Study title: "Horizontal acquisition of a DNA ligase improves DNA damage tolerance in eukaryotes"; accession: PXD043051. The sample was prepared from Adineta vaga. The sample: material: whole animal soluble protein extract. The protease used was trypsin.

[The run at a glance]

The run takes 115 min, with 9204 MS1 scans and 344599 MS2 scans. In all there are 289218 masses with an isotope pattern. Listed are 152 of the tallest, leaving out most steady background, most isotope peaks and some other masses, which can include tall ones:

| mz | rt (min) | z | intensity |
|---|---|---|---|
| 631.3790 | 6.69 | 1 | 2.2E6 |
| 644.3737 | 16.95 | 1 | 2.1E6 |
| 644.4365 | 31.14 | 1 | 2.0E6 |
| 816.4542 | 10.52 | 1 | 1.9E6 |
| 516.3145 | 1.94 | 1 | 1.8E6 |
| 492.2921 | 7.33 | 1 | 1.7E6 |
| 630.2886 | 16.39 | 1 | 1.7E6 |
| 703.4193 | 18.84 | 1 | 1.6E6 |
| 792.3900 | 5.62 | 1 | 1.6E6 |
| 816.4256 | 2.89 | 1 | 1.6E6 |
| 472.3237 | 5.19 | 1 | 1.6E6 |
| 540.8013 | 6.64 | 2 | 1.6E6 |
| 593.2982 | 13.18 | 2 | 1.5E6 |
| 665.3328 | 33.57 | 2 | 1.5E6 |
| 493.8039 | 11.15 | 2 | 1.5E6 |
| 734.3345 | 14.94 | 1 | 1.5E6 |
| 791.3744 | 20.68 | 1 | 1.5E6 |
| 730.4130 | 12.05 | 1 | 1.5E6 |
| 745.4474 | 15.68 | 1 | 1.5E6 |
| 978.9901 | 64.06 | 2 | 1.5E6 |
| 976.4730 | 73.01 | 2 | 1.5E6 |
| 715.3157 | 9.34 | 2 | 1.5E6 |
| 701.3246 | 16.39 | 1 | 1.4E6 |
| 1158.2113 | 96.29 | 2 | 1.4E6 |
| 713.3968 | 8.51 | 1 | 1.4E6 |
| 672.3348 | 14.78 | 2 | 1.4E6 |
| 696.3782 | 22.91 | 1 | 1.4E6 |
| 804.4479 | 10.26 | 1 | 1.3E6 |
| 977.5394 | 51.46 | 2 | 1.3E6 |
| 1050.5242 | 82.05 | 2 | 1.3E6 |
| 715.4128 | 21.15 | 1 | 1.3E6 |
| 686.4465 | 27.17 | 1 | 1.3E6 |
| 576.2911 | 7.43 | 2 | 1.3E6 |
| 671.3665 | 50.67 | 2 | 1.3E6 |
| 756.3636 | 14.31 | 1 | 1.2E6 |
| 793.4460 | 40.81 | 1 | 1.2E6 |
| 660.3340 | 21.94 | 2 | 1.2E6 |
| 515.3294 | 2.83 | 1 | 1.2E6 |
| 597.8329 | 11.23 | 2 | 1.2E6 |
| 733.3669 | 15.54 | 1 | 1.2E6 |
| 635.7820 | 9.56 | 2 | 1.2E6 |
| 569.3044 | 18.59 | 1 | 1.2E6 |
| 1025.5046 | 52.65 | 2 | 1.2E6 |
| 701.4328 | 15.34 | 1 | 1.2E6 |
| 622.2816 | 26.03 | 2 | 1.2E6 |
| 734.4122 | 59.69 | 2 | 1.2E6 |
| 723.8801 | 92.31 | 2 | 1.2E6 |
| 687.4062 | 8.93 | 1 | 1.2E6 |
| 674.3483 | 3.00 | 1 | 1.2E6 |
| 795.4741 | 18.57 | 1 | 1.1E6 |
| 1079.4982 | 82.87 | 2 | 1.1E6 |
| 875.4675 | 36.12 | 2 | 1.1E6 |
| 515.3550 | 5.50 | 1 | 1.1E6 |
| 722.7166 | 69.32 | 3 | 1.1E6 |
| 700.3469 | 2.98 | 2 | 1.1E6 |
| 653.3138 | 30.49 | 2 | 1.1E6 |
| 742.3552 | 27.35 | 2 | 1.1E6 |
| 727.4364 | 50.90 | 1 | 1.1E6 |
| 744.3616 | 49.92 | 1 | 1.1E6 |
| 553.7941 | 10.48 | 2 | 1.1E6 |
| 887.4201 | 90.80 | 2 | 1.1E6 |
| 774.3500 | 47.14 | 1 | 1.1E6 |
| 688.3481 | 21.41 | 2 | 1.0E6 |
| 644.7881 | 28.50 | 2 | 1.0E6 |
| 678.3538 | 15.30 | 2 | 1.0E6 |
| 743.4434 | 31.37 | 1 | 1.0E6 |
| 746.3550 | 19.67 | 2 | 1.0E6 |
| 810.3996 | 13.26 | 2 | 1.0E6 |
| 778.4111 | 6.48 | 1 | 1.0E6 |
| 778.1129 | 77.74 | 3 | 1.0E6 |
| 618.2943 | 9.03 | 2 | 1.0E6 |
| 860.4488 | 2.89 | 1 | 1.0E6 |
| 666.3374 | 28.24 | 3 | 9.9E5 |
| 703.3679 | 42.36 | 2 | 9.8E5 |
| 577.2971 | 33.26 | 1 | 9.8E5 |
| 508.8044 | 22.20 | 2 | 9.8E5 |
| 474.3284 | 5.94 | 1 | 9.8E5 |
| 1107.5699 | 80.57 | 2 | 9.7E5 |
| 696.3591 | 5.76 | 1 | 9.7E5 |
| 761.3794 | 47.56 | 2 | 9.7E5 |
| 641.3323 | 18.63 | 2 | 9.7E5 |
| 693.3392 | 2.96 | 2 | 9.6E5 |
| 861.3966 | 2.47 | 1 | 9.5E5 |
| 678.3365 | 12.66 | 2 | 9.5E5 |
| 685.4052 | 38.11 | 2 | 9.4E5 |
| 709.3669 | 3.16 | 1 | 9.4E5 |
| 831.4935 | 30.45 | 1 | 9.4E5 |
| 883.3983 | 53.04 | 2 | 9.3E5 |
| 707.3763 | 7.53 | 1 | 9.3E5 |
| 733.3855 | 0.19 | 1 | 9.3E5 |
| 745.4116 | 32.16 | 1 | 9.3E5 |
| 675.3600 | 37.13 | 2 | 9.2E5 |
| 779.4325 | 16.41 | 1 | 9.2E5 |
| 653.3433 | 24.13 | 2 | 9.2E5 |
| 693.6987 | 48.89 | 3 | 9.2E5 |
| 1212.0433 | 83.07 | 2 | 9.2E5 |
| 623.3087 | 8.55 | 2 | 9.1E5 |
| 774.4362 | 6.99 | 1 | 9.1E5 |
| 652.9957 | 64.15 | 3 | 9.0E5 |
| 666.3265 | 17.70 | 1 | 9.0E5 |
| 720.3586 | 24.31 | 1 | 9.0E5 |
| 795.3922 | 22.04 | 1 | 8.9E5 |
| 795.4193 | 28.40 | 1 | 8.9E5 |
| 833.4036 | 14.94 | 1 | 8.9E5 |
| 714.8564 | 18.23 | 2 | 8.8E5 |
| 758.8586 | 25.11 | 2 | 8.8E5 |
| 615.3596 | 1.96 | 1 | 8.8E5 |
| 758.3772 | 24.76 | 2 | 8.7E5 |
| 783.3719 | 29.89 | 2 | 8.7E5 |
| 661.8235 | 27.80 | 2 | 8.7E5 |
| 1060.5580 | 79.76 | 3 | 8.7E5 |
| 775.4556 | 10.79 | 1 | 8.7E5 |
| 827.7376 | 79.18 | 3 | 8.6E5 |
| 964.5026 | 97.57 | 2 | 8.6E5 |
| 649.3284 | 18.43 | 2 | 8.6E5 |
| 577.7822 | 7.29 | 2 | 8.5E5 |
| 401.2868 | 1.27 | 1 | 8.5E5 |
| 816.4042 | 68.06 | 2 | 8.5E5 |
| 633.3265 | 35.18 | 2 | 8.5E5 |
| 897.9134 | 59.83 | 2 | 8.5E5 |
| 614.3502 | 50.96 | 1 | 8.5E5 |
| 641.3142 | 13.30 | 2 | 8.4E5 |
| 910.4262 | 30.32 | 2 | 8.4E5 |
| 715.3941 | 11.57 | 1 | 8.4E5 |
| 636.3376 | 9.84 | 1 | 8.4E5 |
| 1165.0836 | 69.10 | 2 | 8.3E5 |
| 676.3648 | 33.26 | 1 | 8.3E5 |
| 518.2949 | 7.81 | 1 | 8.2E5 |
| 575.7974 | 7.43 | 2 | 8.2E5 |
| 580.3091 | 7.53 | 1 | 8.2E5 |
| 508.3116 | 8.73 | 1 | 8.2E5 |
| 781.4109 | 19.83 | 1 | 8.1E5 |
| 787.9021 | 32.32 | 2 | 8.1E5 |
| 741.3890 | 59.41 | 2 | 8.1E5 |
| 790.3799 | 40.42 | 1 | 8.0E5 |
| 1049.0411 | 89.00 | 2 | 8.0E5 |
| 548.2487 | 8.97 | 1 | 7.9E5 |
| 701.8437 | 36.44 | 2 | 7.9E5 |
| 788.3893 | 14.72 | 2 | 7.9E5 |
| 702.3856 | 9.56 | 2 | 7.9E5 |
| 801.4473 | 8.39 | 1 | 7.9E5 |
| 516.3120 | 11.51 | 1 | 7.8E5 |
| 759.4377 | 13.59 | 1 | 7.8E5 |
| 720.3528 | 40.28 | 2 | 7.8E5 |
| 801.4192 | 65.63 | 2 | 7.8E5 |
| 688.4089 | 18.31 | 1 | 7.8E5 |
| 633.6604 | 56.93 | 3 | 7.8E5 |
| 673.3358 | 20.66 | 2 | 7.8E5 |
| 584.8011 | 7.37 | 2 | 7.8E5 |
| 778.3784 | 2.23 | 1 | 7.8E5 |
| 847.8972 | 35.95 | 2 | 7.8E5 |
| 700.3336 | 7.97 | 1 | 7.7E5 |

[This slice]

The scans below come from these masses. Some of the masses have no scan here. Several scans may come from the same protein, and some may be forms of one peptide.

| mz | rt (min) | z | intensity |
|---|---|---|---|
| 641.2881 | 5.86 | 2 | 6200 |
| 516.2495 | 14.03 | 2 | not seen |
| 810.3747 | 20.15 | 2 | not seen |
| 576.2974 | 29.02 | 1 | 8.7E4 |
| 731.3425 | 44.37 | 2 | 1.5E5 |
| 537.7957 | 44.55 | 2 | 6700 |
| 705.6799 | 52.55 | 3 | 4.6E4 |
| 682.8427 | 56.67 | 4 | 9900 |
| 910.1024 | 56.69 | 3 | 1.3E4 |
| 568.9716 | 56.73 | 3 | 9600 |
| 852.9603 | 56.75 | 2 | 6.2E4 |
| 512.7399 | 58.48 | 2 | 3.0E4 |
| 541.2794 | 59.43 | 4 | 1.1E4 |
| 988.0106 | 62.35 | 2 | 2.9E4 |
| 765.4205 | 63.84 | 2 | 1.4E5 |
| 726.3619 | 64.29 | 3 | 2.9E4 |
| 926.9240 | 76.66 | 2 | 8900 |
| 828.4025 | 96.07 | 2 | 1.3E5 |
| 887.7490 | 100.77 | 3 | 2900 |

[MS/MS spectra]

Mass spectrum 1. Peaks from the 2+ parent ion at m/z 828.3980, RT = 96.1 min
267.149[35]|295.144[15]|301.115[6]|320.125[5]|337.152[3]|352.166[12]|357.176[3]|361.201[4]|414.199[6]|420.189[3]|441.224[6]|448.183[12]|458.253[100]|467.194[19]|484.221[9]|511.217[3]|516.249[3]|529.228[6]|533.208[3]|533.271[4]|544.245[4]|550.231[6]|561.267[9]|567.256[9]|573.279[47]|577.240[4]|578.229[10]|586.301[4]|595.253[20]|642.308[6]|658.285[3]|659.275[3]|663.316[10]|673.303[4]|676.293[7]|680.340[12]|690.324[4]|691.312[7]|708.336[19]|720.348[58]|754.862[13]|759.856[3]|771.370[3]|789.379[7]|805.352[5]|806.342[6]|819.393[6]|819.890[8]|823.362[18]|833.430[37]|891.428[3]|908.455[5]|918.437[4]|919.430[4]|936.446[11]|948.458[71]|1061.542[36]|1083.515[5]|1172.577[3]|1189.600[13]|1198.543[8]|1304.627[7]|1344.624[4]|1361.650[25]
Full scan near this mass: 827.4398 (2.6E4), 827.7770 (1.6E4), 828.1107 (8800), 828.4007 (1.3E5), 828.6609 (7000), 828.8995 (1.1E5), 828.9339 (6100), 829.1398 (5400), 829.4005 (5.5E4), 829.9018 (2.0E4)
Annotation:
361.201,y2 +WR
458.253,y3 +P
573.279,y4 +D
720.348,y5 +F
833.430,y6 +L
948.458,y7 +D
1061.542,y8 +L
1189.600,y9 +Q
1304.627,y10 +D
1361.650,y11 +G
754.862,y12²⁺ +F
295.144,b2 +FF
352.166,b3 +G
467.194,b4 +D
595.253,b5 +Q
708.336,b6 +L
823.362,b7 +D
936.446,b8 +L
1083.515,b9 +F
1198.543,b10 +D
441.224,y3-NH3
1172.577,y9-NH3
586.301,y9-H2O²⁺
1344.624,y11-NH3
577.240,b5-H2O
578.229,b5-NH3
690.324,b6-H2O
691.312,b6-NH3
805.352,b7-H2O
806.342,b7-NH3
918.437,b8-H2O
267.149,a2
567.256,a5
680.340,a6
908.455,a8
819.393,precursor-H2O²⁺
819.890,precursor-NH3²⁺
301.115,internal GDQ
320.125,internal FGD
357.176,internal DQL
414.199,internal GDQL
448.183,internal FGDQ
Candidates:
1) FFGDQLDLFDPWR | 99%
Source protein: SHSP domain-containing protein (EDS130_LOCUS9866, A0A813ZRB5, Adineta ricciae)

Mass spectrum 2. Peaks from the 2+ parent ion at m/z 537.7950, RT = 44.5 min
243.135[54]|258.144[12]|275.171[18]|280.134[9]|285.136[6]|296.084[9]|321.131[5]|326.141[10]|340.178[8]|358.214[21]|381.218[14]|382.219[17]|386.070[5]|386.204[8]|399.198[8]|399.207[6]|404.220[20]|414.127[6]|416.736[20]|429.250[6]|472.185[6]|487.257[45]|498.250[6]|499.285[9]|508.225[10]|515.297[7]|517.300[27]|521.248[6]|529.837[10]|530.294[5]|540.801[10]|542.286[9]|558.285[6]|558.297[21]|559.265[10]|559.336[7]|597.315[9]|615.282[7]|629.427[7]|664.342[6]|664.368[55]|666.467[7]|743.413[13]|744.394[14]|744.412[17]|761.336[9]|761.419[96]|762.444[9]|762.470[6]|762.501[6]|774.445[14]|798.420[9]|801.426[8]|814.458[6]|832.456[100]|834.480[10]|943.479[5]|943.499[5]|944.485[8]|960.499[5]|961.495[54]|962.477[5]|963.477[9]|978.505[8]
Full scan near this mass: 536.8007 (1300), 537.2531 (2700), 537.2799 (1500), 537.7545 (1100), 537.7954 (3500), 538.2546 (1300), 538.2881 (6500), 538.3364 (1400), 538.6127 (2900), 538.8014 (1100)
Annotation:
275.171,y2 +QK
404.220,y3 +E
517.300,y4 +I
664.368,y5 +F
761.419,y6 +P
381.218,y6²⁺
832.456,y7 +A
416.736,y7²⁺
961.495,y8 +E
243.135,b2 +IE
558.297,b5 +APF
258.144,y2-NH3
386.204,y3-H2O
499.285,y4-H2O
743.413,y6-H2O
744.394,y6-NH3
814.458,y7-H2O
943.479,y8-H2O
944.485,y8-NH3
358.214,internal PFI
429.250,internal APFI
487.257,internal PFIE
Candidates:
1) IEAPFIEQK | 99%
Source protein: SHSP domain-containing protein (EDS130_LOCUS9866, A0A813ZRB5, Adineta ricciae)

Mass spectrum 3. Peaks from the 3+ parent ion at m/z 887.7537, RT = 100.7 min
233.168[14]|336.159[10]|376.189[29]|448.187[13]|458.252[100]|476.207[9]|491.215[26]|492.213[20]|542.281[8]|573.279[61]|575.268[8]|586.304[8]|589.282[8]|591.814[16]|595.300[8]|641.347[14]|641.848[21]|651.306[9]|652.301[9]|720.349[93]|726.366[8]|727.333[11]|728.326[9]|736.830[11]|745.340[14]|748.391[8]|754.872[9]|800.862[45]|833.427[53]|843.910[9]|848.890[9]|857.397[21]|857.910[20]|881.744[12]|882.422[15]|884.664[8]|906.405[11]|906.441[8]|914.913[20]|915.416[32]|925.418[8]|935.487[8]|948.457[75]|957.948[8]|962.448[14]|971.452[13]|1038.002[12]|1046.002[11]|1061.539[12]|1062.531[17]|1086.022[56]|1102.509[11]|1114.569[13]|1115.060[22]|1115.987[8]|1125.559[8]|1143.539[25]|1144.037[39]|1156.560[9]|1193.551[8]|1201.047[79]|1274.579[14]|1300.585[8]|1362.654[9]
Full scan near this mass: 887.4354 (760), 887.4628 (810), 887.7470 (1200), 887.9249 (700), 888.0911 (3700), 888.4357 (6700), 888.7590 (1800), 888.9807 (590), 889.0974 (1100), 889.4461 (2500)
Compared with scan 1, the neutral mass is about 1005.46 Da heavier. Shared peaks include that scan's y3, y4, y5, y6, y7, y8 and y12²⁺. Moved by the same mass: that scan's b2 to 1300.585 (b10 here).
Annotation:
458.252,y3 +PWR
573.279,y4 +D
720.349,y5 +F
833.427,y6 +L
948.457,y7 +D
1061.539,y8 +L
595.300,y9²⁺ +Q
754.872,y12²⁺ +FGD
906.441,y14²⁺ +RF
1086.022,y17²⁺ +PFD
1143.539,y18²⁺ +D
1201.047,y19²⁺ +D
1274.579,y20²⁺ +F
376.189,b3 +LFD
491.215,b4 +D
1300.585,b10
736.830,b12²⁺ +GD
800.862,b13²⁺ +Q
857.397,b14²⁺ +L
914.913,b15²⁺ +D
971.452,b16²⁺ +L
1102.509,b18²⁺ +FD
586.304,y9-H2O²⁺
728.326,b12-NH3²⁺
848.890,b14-NH3²⁺
906.405,b15-NH3²⁺
962.448,b16-H2O²⁺
233.168,a2
881.744,precursor-H2O³⁺
915.416,b15²⁺ iso1
1144.037,y18²⁺ iso1
Candidates:
1) LFDDPFDRFFGDQLDLFDPWR | 99%
Source protein: SHSP domain-containing protein (EDS130_LOCUS9866, A0A813ZRB5, Adineta ricciae)

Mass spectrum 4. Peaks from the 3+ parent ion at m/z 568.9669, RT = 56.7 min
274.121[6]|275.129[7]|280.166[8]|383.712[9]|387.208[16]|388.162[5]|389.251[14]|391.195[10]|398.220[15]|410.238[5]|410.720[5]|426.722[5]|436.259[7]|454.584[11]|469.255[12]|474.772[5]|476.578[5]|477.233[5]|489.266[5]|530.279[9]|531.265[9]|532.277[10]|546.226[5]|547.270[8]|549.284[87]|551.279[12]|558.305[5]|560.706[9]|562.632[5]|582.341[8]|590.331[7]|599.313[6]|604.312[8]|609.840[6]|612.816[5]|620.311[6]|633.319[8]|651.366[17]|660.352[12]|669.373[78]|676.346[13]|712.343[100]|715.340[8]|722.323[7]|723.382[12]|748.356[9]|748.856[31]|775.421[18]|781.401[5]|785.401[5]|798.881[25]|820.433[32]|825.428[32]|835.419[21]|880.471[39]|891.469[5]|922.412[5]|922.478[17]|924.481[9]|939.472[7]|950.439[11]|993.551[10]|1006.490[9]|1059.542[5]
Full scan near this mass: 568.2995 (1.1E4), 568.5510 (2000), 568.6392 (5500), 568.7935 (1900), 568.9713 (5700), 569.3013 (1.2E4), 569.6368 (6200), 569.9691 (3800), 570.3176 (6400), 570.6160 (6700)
Annotation:
389.251,y3 +TLR
549.284,y4 +C[Carbamidomethyl]
712.343,y5 +Y
825.428,y6 +I
939.472,y7 +N
398.220,b3 +FIH
469.255,b4 +A
582.341,b5 +L
669.373,b6 +S
383.712,b7²⁺ +P
880.471,b8 +N
993.551,b9 +I
531.265,y4-H2O
651.366,b6-H2O
391.195,internal NIY
Candidates:
1) FIHALSPNIYC[Carbamidomethyl]TLR | 99%
Source protein: Prostaglandin E synthase 2 (XAT740_LOCUS11818, A0A814ENY9, Adineta ricciae)

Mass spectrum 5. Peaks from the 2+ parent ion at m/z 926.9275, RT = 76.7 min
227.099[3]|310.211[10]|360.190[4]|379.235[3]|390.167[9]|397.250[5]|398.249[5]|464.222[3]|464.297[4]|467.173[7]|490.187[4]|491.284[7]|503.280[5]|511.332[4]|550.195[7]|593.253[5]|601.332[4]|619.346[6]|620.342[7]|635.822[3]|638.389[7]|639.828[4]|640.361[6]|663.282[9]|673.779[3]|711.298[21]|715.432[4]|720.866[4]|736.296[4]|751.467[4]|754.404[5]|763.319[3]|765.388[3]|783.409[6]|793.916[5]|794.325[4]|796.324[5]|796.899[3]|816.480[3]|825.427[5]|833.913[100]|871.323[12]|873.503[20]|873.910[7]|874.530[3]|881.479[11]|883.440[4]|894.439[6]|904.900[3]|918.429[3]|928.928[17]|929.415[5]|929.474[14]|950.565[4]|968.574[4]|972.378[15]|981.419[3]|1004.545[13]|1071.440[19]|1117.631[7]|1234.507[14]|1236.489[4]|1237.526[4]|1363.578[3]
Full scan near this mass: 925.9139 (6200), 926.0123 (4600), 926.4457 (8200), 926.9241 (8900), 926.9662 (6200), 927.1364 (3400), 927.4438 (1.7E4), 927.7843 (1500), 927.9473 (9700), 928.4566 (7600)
Annotation:
467.173,y3 +C[Carbamidomethyl]C[Carbamidomethyl]K
711.298,y5 +PF
871.323,y6 +C[Carbamidomethyl]
972.378,y7 +T
1071.440,y8 +V
1234.507,y9 +Y
763.319,y11²⁺ +YQ
491.284,b4
619.346,b5 +Q
881.479,b7 +YV
310.211,b3-H2O
601.332,b5-H2O
765.388,b6-NH3
918.429,precursor-NH3²⁺
Candidates:
1) LTLYQYVTC[Carbamidomethyl]PFC[Carbamidomethyl]C[Carbamidomethyl]K | 99%
Source protein: Prostaglandin E synthase 2 (XAT740_LOCUS11818, A0A814ENY9, Adineta ricciae)

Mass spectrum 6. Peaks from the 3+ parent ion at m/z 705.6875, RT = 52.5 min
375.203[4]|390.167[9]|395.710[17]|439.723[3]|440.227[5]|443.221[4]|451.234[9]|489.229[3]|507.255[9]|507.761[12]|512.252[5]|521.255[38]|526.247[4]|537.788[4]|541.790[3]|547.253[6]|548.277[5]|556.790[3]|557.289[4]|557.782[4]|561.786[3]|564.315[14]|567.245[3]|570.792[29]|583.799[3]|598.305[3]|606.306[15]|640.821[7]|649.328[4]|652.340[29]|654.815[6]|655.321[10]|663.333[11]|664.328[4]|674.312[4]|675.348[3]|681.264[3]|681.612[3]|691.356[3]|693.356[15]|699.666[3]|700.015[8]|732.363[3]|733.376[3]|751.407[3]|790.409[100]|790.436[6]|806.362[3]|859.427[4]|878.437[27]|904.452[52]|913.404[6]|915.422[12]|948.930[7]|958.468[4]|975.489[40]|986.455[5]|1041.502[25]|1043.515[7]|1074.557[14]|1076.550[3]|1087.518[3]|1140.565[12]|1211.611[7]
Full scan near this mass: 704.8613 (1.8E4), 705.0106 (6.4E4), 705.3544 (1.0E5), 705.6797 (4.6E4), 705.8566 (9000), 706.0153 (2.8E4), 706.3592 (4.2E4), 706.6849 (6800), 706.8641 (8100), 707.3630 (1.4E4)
Annotation:
451.234,y3 +FER
564.315,y4 +L
693.356,y5 +E
790.409,y6 +P
395.710,y6²⁺
904.452,y7 +N
975.489,y8 +A
1074.557,y9 +V
537.788,y9²⁺
732.363,y12²⁺ +PEY
652.340,b6
375.203,b7²⁺ +P
878.437,b8 +E
439.723,b8²⁺
1041.502,b9 +Y
521.255,b9²⁺
1140.565,b10 +V
570.792,b10²⁺
1211.611,b11 +A
606.306,b11²⁺
663.333,b12²⁺ +N
675.348,y5-H2O
958.468,y8-NH3
512.252,b9-H2O²⁺
561.786,b10-H2O²⁺
654.815,b12-NH3²⁺
700.015,precursor-NH3³⁺
390.167,internal PEY
674.312,internal PEYVAN
655.321,b12-NH3²⁺ iso1
Candidates:
1) KHEGSLPEYVANPELFER | 99%
Source protein: Prostaglandin E synthase 2 (XAT740_LOCUS11818, A0A814ENY9, Adineta ricciae)

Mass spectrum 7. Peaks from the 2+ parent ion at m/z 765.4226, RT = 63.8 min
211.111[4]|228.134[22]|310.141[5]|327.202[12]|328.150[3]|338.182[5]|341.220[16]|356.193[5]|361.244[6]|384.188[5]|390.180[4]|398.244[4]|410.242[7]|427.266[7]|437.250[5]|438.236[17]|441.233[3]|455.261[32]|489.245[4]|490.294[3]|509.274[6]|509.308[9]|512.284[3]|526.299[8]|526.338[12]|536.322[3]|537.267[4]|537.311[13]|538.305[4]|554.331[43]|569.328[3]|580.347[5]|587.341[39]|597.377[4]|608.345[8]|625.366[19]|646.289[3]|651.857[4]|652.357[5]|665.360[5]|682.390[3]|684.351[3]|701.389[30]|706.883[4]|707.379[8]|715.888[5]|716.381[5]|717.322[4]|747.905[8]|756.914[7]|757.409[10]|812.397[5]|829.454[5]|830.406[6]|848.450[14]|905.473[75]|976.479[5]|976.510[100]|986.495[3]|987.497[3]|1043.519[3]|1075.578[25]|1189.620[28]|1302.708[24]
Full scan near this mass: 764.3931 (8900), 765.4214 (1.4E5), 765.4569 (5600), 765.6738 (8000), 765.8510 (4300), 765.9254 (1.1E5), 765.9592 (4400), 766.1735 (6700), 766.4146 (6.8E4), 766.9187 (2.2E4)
Annotation:
361.244,y3 +TIK
587.341,y5 +PE
701.389,y6 +N
848.450,y7 +F
905.473,y8 +G
976.510,y9 +A
1075.578,y10 +V
1189.620,y11 +N
1302.708,y12 +L
651.857,y12²⁺
715.888,y13²⁺ +Q
228.134,b2 +VQ
341.220,b3 +L
455.261,b4 +N
554.331,b5 +V
625.366,b6 +A
682.390,b7 +G
829.454,b8 +F
569.328,y5-H2O
684.351,y6-NH3
706.883,y13-H2O²⁺
707.379,y13-NH3²⁺
211.111,b2-NH3
437.250,b4-H2O
438.236,b4-NH3
536.322,b5-H2O
608.345,b6-NH3
665.360,b7-NH3
427.266,a4
526.338,a5
597.377,a6
756.914,precursor-NH3²⁺
310.141,internal PET-H2O
327.202,internal LNV
328.150,internal PET
356.193,internal QLN
390.180,internal AGFN
441.233,internal PETI
652.357,y12²⁺ iso1
757.409,precursor-NH3²⁺ iso1
Candidates:
1) VQLNVAGFNPETIK | 99%
Source protein: SHSP domain-containing protein (EDS130_LOCUS9866, A0A813ZRB5, Adineta ricciae)

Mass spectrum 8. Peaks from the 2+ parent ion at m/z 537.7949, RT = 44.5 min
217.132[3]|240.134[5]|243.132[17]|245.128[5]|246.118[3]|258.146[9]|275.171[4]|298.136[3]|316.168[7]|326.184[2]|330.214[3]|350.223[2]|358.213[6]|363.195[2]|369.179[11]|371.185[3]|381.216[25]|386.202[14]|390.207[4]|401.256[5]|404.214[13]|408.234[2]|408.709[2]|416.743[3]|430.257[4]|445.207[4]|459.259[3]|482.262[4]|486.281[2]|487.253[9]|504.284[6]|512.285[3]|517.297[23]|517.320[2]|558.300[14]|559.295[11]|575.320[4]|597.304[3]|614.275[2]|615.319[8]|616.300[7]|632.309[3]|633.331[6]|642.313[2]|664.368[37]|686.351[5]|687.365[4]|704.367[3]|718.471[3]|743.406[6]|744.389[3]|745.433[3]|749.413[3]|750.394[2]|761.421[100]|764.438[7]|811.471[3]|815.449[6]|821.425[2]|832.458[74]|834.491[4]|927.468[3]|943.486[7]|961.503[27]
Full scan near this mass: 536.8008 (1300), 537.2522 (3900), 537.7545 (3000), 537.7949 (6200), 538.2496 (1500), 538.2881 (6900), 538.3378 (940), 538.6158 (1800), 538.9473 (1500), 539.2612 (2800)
Same precursor as scan 2 and at about the same time. Recurring here: scan 2's y2, y3, y4, y5, y6, y6²⁺, y7 and y8.
Annotation:
275.171,y2 +QK
404.214,y3 +E
517.297,y4 +I
664.368,y5 +F
761.421,y6 +P
381.216,y6²⁺
832.458,y7 +A
961.503,y8 +E
243.132,b2 +IE
558.300,b5 +APF
258.146,y2-NH3
386.202,y3-H2O
743.406,y6-H2O
744.389,y6-NH3
943.486,y8-H2O
217.132,internal PF-CO
245.128,internal PF
316.168,internal APF
358.213,internal PFI
445.207,internal EAPF
487.253,internal PFIE
615.319,internal PFIEQ
Candidates:
1) IEAPFIEQK | 99%
Source protein: SHSP domain-containing protein (EDS130_LOCUS9866, A0A813ZRB5, Adineta ricciae)

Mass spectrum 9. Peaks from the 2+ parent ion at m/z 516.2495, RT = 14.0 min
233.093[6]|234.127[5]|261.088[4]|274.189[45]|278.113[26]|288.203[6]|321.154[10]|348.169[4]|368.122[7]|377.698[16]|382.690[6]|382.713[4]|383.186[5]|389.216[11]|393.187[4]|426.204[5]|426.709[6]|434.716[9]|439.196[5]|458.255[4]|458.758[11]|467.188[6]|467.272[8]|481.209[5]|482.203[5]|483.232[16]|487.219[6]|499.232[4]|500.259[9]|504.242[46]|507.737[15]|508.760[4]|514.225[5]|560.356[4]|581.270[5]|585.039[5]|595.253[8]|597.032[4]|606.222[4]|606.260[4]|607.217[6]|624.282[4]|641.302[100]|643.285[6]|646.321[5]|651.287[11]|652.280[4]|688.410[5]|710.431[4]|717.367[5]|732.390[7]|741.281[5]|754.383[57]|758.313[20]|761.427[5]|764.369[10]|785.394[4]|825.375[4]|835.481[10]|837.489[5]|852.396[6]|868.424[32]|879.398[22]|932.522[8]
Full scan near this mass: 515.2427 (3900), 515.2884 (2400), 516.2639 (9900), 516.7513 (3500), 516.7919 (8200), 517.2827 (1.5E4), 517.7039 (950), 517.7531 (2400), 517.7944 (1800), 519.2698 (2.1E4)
Annotation:
274.189,y2 +VR
389.216,y3 +D
504.242,y4 +D
641.302,y5 +H
321.154,y5²⁺
754.383,y6 +L
377.698,y6²⁺
868.424,y7 +N
434.716,y7²⁺
278.113,b2 +YN
643.285,b5 +LHD
758.313,b6 +D
487.219,y4-NH3
624.282,y5-NH3
426.204,y7-NH3²⁺
261.088,b2-NH3
741.281,b6-NH3
507.737,precursor-NH3²⁺
368.122,internal HDD
467.188,internal HDDV
Candidates:
1) YNLHDDVR | 99%
Source protein: Prostaglandin E synthase 2 (XAT740_LOCUS11818, A0A814ENY9, Adineta ricciae)

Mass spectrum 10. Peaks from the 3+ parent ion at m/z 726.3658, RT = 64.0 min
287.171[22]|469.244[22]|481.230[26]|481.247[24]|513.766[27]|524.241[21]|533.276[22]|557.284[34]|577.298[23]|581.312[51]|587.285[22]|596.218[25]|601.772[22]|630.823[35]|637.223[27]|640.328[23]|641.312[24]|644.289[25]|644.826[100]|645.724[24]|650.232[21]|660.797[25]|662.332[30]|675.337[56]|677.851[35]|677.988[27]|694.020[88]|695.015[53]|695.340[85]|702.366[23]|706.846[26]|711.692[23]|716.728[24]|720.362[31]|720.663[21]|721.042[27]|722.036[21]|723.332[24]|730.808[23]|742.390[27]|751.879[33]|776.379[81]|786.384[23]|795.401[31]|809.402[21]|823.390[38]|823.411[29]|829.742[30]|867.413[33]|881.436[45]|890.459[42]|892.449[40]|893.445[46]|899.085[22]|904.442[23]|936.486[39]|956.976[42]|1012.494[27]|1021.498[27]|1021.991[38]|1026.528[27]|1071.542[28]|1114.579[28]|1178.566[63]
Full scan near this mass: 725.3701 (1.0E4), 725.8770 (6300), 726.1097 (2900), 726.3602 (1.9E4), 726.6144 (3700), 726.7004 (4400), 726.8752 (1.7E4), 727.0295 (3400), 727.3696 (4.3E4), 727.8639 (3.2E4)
Annotation:
675.337,y6
776.379,y7 +T
1026.528,y9 +HL
513.766,y9²⁺
557.284,y10²⁺ +S
677.851,y12²⁺ +LQ
694.020,y19³⁺
481.247,b5
695.340,b7 +VD
823.390,b8 +Q
936.486,b9 +L
644.826,b12²⁺ +QSH
751.879,b14²⁺ +LT
809.402,b15²⁺ +D
904.442,y16-NH3²⁺
795.401,a8
720.362,precursor-H2O³⁺
Candidates:
1) PPGTQVDQLQSHLTDDGQLK | 99%
Source protein: SHSP domain-containing protein (EDS130_LOCUS9866, A0A813ZRB5, Adineta ricciae)

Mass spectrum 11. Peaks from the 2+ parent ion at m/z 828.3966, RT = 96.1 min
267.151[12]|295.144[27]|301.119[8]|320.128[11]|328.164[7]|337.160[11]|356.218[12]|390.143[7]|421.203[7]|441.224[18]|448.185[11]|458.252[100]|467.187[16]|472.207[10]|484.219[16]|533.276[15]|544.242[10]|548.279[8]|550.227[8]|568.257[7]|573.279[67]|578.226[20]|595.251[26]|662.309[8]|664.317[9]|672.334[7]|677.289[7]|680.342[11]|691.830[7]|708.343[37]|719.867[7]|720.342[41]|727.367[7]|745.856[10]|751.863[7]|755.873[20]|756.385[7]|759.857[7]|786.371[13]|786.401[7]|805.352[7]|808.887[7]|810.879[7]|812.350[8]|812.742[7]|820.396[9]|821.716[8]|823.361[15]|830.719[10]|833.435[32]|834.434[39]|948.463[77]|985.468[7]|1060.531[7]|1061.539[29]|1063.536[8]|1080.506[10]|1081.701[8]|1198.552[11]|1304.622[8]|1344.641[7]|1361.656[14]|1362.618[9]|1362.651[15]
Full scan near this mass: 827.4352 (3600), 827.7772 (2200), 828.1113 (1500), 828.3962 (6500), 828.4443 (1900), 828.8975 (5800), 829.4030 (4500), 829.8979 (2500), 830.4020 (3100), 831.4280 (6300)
Same precursor as scan 1 and at about the same time. Recurring here: scan 1's y3, y4, y5, y6, y7, y8, y10 and y11.
Annotation:
458.252,y3 +PWR
573.279,y4 +D
720.342,y5 +F
833.435,y6 +L
948.463,y7 +D
1061.539,y8 +L
1304.622,y10 +DQ
1361.656,y11 +G
295.144,b2 +FF
467.187,b4 +GD
595.251,b5 +Q
708.343,b6 +L
823.361,b7 +D
1198.552,b10 +LFD
441.224,y3-NH3
1344.641,y11-NH3
672.334,y11-H2O²⁺
745.856,y12-H2O²⁺
578.226,b5-NH3
805.352,b7-H2O
267.151,a2
680.342,a6
448.185,internal FGDQ
472.207,internal DQLD
1362.651,y11 iso1
Candidates:
1) FFGDQLDLFDPWR | 99%
Source protein: SHSP domain-containing protein (EDS130_LOCUS9866, A0A813ZRB5, Adineta ricciae)

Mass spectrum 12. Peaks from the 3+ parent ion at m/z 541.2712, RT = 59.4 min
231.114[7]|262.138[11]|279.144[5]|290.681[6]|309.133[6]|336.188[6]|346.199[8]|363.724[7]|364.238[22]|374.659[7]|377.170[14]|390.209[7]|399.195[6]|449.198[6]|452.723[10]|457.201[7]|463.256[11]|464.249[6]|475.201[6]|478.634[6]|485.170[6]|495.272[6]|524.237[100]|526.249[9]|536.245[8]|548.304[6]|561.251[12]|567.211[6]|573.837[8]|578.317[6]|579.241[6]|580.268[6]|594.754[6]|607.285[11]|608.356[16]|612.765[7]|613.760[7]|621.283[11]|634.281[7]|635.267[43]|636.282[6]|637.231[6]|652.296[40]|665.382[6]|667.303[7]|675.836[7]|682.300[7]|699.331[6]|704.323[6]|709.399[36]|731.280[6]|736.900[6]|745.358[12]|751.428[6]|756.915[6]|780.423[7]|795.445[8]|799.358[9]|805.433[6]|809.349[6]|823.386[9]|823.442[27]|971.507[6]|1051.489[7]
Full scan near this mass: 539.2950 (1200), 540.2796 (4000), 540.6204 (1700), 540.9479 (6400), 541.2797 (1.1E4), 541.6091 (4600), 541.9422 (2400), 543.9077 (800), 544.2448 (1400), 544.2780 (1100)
Annotation: -
Candidates: no peptide assigned

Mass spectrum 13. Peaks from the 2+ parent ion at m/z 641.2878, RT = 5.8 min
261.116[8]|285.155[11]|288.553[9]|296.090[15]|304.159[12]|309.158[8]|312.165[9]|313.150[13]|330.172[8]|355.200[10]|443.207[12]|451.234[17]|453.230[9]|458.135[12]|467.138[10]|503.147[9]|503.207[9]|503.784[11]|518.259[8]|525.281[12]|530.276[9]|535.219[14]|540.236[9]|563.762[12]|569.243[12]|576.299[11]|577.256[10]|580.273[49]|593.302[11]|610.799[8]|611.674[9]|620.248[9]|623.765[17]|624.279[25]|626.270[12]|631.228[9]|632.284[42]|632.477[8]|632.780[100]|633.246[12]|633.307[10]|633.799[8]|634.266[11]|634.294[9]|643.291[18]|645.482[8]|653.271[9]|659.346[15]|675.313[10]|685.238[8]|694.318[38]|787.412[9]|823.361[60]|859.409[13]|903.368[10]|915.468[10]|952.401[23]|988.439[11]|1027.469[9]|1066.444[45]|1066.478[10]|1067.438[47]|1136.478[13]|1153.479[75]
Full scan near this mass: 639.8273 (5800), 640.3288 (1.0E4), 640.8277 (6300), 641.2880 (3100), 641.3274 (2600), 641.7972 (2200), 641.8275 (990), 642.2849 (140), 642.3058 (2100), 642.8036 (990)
Annotation:
304.159,y2 +ER
451.234,y3 +F
580.273,y4 +E
694.318,y5 +N
823.361,y6 +E
952.401,y7 +E
1066.444,y8 +N
1153.479,y9 +S
330.172,b3 +KSN
312.165,b3-H2O
313.150,b3-NH3
632.284,precursor-H2O²⁺
632.780,precursor-NH3²⁺
1067.438,y8 iso1
Candidates:
1) KSNEENEFER | 99%
Source protein: Prostaglandin E synthase 2 (XAT740_LOCUS11818, A0A814ENY9, Adineta ricciae)

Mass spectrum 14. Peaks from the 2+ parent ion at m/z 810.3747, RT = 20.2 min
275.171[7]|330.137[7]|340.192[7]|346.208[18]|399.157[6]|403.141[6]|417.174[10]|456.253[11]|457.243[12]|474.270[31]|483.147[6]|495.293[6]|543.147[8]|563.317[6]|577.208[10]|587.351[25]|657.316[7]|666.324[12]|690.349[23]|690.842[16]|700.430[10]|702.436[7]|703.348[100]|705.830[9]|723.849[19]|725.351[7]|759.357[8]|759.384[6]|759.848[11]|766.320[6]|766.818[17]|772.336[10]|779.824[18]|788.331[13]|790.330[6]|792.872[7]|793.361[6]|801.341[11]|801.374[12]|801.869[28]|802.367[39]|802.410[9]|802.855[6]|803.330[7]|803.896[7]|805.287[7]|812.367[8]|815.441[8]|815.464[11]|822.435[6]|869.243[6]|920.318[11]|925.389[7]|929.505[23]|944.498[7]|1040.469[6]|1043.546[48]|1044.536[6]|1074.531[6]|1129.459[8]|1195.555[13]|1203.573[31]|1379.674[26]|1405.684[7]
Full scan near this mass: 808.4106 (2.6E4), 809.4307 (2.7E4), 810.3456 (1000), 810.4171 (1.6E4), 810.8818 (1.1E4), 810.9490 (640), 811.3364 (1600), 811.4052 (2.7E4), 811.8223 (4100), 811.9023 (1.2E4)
Annotation:
275.171,y2 +QK
346.208,y3 +A
474.270,y4 +Q
587.351,y5 +I
700.430,y6 +L
815.464,y7 +D
929.505,y8 +N
1043.546,y9 +N
1203.573,y10 +C[Carbamidomethyl]
666.324,y11²⁺ +Q
417.174,b4
577.208,b5 +C[Carbamidomethyl]
805.287,b7 +NN
920.318,b8 +D
457.243,y4-NH3
456.253,y8-H2O²⁺
657.316,y11-H2O²⁺
399.157,b4-H2O
1129.459,b10-NH3
801.374,precursor-H2O²⁺
801.869,precursor-NH3²⁺
403.141,internal NQC[Carbamidomethyl]
802.367,precursor-NH3²⁺ iso1
Candidates:
1) SSNQC[Carbamidomethyl]NNDLIQAQK | 99%
Source protein: Prostaglandin E synthase 2 (XAT740_LOCUS11818, A0A814ENY9, Adineta ricciae)

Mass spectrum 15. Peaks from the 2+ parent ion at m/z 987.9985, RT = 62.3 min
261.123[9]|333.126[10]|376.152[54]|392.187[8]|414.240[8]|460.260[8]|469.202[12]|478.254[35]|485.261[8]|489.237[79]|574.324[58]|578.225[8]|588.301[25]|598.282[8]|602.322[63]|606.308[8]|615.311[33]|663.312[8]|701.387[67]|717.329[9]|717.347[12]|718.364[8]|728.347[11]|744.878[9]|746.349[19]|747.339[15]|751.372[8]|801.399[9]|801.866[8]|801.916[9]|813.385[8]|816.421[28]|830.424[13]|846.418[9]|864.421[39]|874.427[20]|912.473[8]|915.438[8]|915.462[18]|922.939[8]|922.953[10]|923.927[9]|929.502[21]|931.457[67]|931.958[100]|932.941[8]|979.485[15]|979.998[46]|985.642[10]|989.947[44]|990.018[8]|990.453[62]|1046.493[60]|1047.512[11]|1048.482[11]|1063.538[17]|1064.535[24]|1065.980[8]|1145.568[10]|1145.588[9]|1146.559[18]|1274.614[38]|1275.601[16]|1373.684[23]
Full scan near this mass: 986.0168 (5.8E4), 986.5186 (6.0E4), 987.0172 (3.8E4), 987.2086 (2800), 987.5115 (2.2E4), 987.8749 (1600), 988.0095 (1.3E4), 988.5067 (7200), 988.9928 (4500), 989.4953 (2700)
Annotation:
478.254,y4
615.311,y5 +H
746.349,y6 +M
1046.493,y9 +NSV
1145.568,y10 +V
1274.614,y11 +E
1373.684,y12 +V
801.399,y14²⁺ +DI
931.457,y16²⁺ +PY
489.237,b4
602.322,b5 +I
701.387,b6 +V
830.424,b7 +E
929.502,b8 +V
864.421,b15²⁺
598.282,y5-NH3
728.347,y6-H2O
915.438,y8-NH3
874.427,y15-NH3²⁺
922.939,y16-NH3²⁺
574.324,a5
979.485,precursor-NH3²⁺
261.123,internal PY
376.152,internal PYD
717.347,internal PYDIVE
931.958,y16²⁺ iso1
Candidates:
1) IPYDIVEVNSVMHTETK | 99%
Source protein: Prostaglandin E synthase 2 (XAT740_LOCUS11818, A0A814ENY9, Adineta ricciae)

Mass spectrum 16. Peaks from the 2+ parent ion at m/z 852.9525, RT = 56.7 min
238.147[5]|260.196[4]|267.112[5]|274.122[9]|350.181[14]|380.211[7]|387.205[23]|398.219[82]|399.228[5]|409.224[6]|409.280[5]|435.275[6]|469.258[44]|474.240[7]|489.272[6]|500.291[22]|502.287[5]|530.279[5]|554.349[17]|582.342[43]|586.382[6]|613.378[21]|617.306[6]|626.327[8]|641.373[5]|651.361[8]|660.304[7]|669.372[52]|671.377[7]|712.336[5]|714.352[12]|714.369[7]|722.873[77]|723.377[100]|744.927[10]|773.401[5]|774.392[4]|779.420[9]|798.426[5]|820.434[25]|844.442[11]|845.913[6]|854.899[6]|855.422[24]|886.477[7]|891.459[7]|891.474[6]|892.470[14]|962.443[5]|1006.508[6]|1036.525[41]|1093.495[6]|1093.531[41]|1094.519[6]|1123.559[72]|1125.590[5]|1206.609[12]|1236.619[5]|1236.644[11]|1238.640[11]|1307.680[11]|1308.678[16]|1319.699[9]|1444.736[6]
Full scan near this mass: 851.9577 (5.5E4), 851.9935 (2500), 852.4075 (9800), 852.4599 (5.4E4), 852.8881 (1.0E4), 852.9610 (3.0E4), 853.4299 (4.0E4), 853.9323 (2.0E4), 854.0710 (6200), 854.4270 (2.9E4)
The same neutral mass as scan 4, in a different charge state and at about the same time. Shared peaks include that scan's b3, b4, b5 and b6.
Annotation:
1036.525,y8
1123.559,y9 +S
1236.644,y10 +L
1307.680,y11 +A
1444.736,y12 +H
722.873,y12²⁺
779.420,y13²⁺ +I
398.219,b3 +FIH
469.258,b4 +A
582.342,b5 +L
669.372,b6 +S
714.352,y12-NH3²⁺
380.211,b3-H2O
651.361,b6-H2O
554.349,a5
641.373,a6
844.442,precursor-NH3²⁺
435.275,internal IHAL
723.377,y12²⁺ iso1
1308.678,y11 iso1
Candidates:
1) FIHALSPNIYC[Carbamidomethyl]TLR | 99%
Source protein: Prostaglandin E synthase 2 (XAT740_LOCUS11818, A0A814ENY9, Adineta ricciae)

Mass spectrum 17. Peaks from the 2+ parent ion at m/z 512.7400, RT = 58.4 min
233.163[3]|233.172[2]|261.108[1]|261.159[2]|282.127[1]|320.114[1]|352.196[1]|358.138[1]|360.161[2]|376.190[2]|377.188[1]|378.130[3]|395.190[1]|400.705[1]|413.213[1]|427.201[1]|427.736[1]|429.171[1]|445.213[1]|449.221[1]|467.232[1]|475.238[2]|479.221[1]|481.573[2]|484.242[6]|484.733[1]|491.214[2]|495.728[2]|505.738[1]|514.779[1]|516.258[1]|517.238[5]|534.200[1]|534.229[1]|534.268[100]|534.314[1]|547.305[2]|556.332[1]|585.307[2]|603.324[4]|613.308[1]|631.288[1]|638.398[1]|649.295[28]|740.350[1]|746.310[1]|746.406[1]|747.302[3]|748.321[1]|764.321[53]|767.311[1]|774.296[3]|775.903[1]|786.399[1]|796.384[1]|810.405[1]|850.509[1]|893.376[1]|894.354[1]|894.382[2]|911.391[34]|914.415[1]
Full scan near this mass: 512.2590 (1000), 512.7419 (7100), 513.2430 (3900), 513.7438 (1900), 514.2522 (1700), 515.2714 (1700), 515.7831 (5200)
Annotation:
534.268,y4
649.295,y5 +D
764.321,y6 +D
911.391,y7 +F
261.159,b2 +LF
376.190,b3 +D
491.214,b4 +D
516.258,y4-H2O
517.238,y4-NH3
631.288,y5-H2O
746.310,y6-H2O
747.302,y6-NH3
893.376,y7-H2O
233.163,a2
378.130,internal FDD
Candidates:
1) LFDDPFDR | 95%
Source protein: SHSP domain-containing protein (EDS130_LOCUS9866, A0A813ZRB5, Adineta ricciae)

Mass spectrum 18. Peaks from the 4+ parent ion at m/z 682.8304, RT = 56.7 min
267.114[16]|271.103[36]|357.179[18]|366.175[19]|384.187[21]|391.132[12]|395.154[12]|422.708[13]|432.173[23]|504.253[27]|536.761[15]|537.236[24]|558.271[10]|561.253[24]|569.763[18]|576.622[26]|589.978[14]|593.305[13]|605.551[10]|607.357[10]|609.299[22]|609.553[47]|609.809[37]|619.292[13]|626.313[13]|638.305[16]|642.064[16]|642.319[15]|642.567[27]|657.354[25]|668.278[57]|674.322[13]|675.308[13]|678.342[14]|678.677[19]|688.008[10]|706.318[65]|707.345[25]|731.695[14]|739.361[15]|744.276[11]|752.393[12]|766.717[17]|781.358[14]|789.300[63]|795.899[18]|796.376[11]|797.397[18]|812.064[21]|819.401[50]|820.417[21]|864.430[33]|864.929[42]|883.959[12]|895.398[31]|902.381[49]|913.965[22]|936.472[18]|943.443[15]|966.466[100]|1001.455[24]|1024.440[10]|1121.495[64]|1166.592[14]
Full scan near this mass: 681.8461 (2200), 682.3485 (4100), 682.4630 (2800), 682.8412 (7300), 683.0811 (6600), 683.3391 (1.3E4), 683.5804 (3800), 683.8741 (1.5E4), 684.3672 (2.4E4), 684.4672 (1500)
Annotation:
537.236,y4
668.278,y5 +M
781.358,y6 +I
895.398,y7 +N
1024.440,y8 +E
1121.495,y9 +P
561.253,y9²⁺
739.361,y12²⁺ +DLK
795.899,y13²⁺ +L
864.430,y14²⁺ +H
576.622,y14³⁺
913.965,y15²⁺ +V
812.064,y20³⁺
642.064,y21⁴⁺ +M
432.173,b3 +YMH
789.300,b6 +ENN
395.154,b6²⁺
902.381,b7 +I
1001.455,b8 +V
569.763,b9²⁺ +H
626.313,b10²⁺ +L
675.308,b11-NH3²⁺
267.114,a2
357.179,internal ENI
366.175,internal HLD
391.132,internal C[Carbamidomethyl]ET
642.319,y21⁴⁺ iso1
642.567,y21⁴⁺ iso2
864.929,y14²⁺ iso1
Candidates:
1) YMHENNIVHLDLKPENIMC[Carbamidomethyl]ETK | 99%
Source protein: Twitchin (XAT740_LOCUS55198, A0A816EYD5, Adineta ricciae)

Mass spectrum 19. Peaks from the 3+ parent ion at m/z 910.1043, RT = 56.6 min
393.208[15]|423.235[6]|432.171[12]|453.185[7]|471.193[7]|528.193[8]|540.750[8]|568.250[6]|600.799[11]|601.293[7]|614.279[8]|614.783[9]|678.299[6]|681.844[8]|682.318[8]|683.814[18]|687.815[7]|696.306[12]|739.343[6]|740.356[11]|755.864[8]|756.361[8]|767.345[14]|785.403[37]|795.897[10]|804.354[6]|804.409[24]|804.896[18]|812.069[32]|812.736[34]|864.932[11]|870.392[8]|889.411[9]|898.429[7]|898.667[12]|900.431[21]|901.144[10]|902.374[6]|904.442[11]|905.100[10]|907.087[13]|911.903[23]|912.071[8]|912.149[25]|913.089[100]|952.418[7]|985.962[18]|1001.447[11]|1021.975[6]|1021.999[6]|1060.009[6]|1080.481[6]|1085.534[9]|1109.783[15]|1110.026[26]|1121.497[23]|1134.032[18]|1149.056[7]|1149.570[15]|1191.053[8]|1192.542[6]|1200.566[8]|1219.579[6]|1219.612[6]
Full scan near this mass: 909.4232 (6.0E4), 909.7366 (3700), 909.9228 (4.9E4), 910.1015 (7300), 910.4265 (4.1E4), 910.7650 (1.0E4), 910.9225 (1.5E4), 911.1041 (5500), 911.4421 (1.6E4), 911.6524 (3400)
Same neutral mass as scan 18, at another charge and at about the same time. The peaks in common include scan 18's b3, b7, b8, y9, y12²⁺, y13²⁺ and y20³⁺.
Annotation:
1121.497,y9
681.844,y11²⁺ +LK
739.343,y12²⁺ +D
795.897,y13²⁺ +L
1149.056,y19²⁺
812.069,y20³⁺ +H
432.171,b3 +YMH
902.374,b7
1001.447,b8 +V
683.814,b11²⁺ +HLD
740.356,b12²⁺ +L
804.409,b13²⁺ +K
1021.999,b17-H2O²⁺
904.442,precursor-NH3³⁺
Candidates:
1) YMHENNIVHLDLKPENIMC[Carbamidomethyl]ETK | 90%
Source protein: Twitchin (XAT740_LOCUS55198, A0A816EYD5, Adineta ricciae)

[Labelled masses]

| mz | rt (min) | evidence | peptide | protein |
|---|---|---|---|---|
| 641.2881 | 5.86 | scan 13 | KSNEENEFER | Prostaglandin E synthase 2 (A0A814ENY9) |
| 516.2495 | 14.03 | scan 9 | YNLHDDVR | Prostaglandin E synthase 2 (A0A814ENY9) |
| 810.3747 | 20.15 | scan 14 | SSNQC[Carbamidomethyl]NNDLIQAQK | Prostaglandin E synthase 2 (A0A814ENY9) |
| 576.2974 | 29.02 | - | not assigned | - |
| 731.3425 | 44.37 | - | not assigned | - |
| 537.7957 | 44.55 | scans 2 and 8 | IEAPFIEQK | SHSP domain-containing protein (A0A813ZRB5) |
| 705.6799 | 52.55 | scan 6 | KHEGSLPEYVANPELFER | Prostaglandin E synthase 2 (A0A814ENY9) |
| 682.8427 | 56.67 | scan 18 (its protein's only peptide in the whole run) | YMHENNIVHLDLKPENIMC[Carbamidomethyl]ETK | Twitchin (A0A816EYD5) (rests on one peptide) |
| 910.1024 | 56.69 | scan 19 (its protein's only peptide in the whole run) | YMHENNIVHLDLKPENIMC[Carbamidomethyl]ETK | Twitchin (A0A816EYD5) (rests on one peptide) |
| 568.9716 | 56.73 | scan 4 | FIHALSPNIYC[Carbamidomethyl]TLR | Prostaglandin E synthase 2 (A0A814ENY9) |
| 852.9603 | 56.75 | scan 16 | FIHALSPNIYC[Carbamidomethyl]TLR | Prostaglandin E synthase 2 (A0A814ENY9) |
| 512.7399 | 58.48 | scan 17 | LFDDPFDR | SHSP domain-containing protein (A0A813ZRB5) |
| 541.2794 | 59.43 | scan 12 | not assigned | - |
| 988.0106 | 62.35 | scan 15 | IPYDIVEVNSVMHTETK | Prostaglandin E synthase 2 (A0A814ENY9) |
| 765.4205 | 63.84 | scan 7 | VQLNVAGFNPETIK | SHSP domain-containing protein (A0A813ZRB5) |
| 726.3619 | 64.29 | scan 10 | PPGTQVDQLQSHLTDDGQLK | SHSP domain-containing protein (A0A813ZRB5) |
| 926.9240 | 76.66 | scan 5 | LTLYQYVTC[Carbamidomethyl]PFC[Carbamidomethyl]C[Carbamidomethyl]K | Prostaglandin E synthase 2 (A0A814ENY9) |
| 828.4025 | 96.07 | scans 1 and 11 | FFGDQLDLFDPWR | SHSP domain-containing protein (A0A813ZRB5) |
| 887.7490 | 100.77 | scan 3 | LFDDPFDRFFGDQLDLFDPWR | SHSP domain-containing protein (A0A813ZRB5) |

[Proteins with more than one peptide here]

- Scans 1, 2, 3, 7, 8, 10, 11 and 17: 6 peptides of SHSP domain-containing protein (EDS130_LOCUS9866, A0A813ZRB5, Adineta ricciae). These scans cover residues 11-31, 77-90 and 253-281 of its 292 residues.
- Scans 4, 5, 6, 9, 13, 14, 15 and 16: 7 peptides of Prostaglandin E synthase 2 (XAT740_LOCUS11818, A0A814ENY9, Adineta ricciae). These scans cover residues 30-43, 88-105, 135-148, 158-174, 295-304, 314-327 and 373-380 of its 458 residues.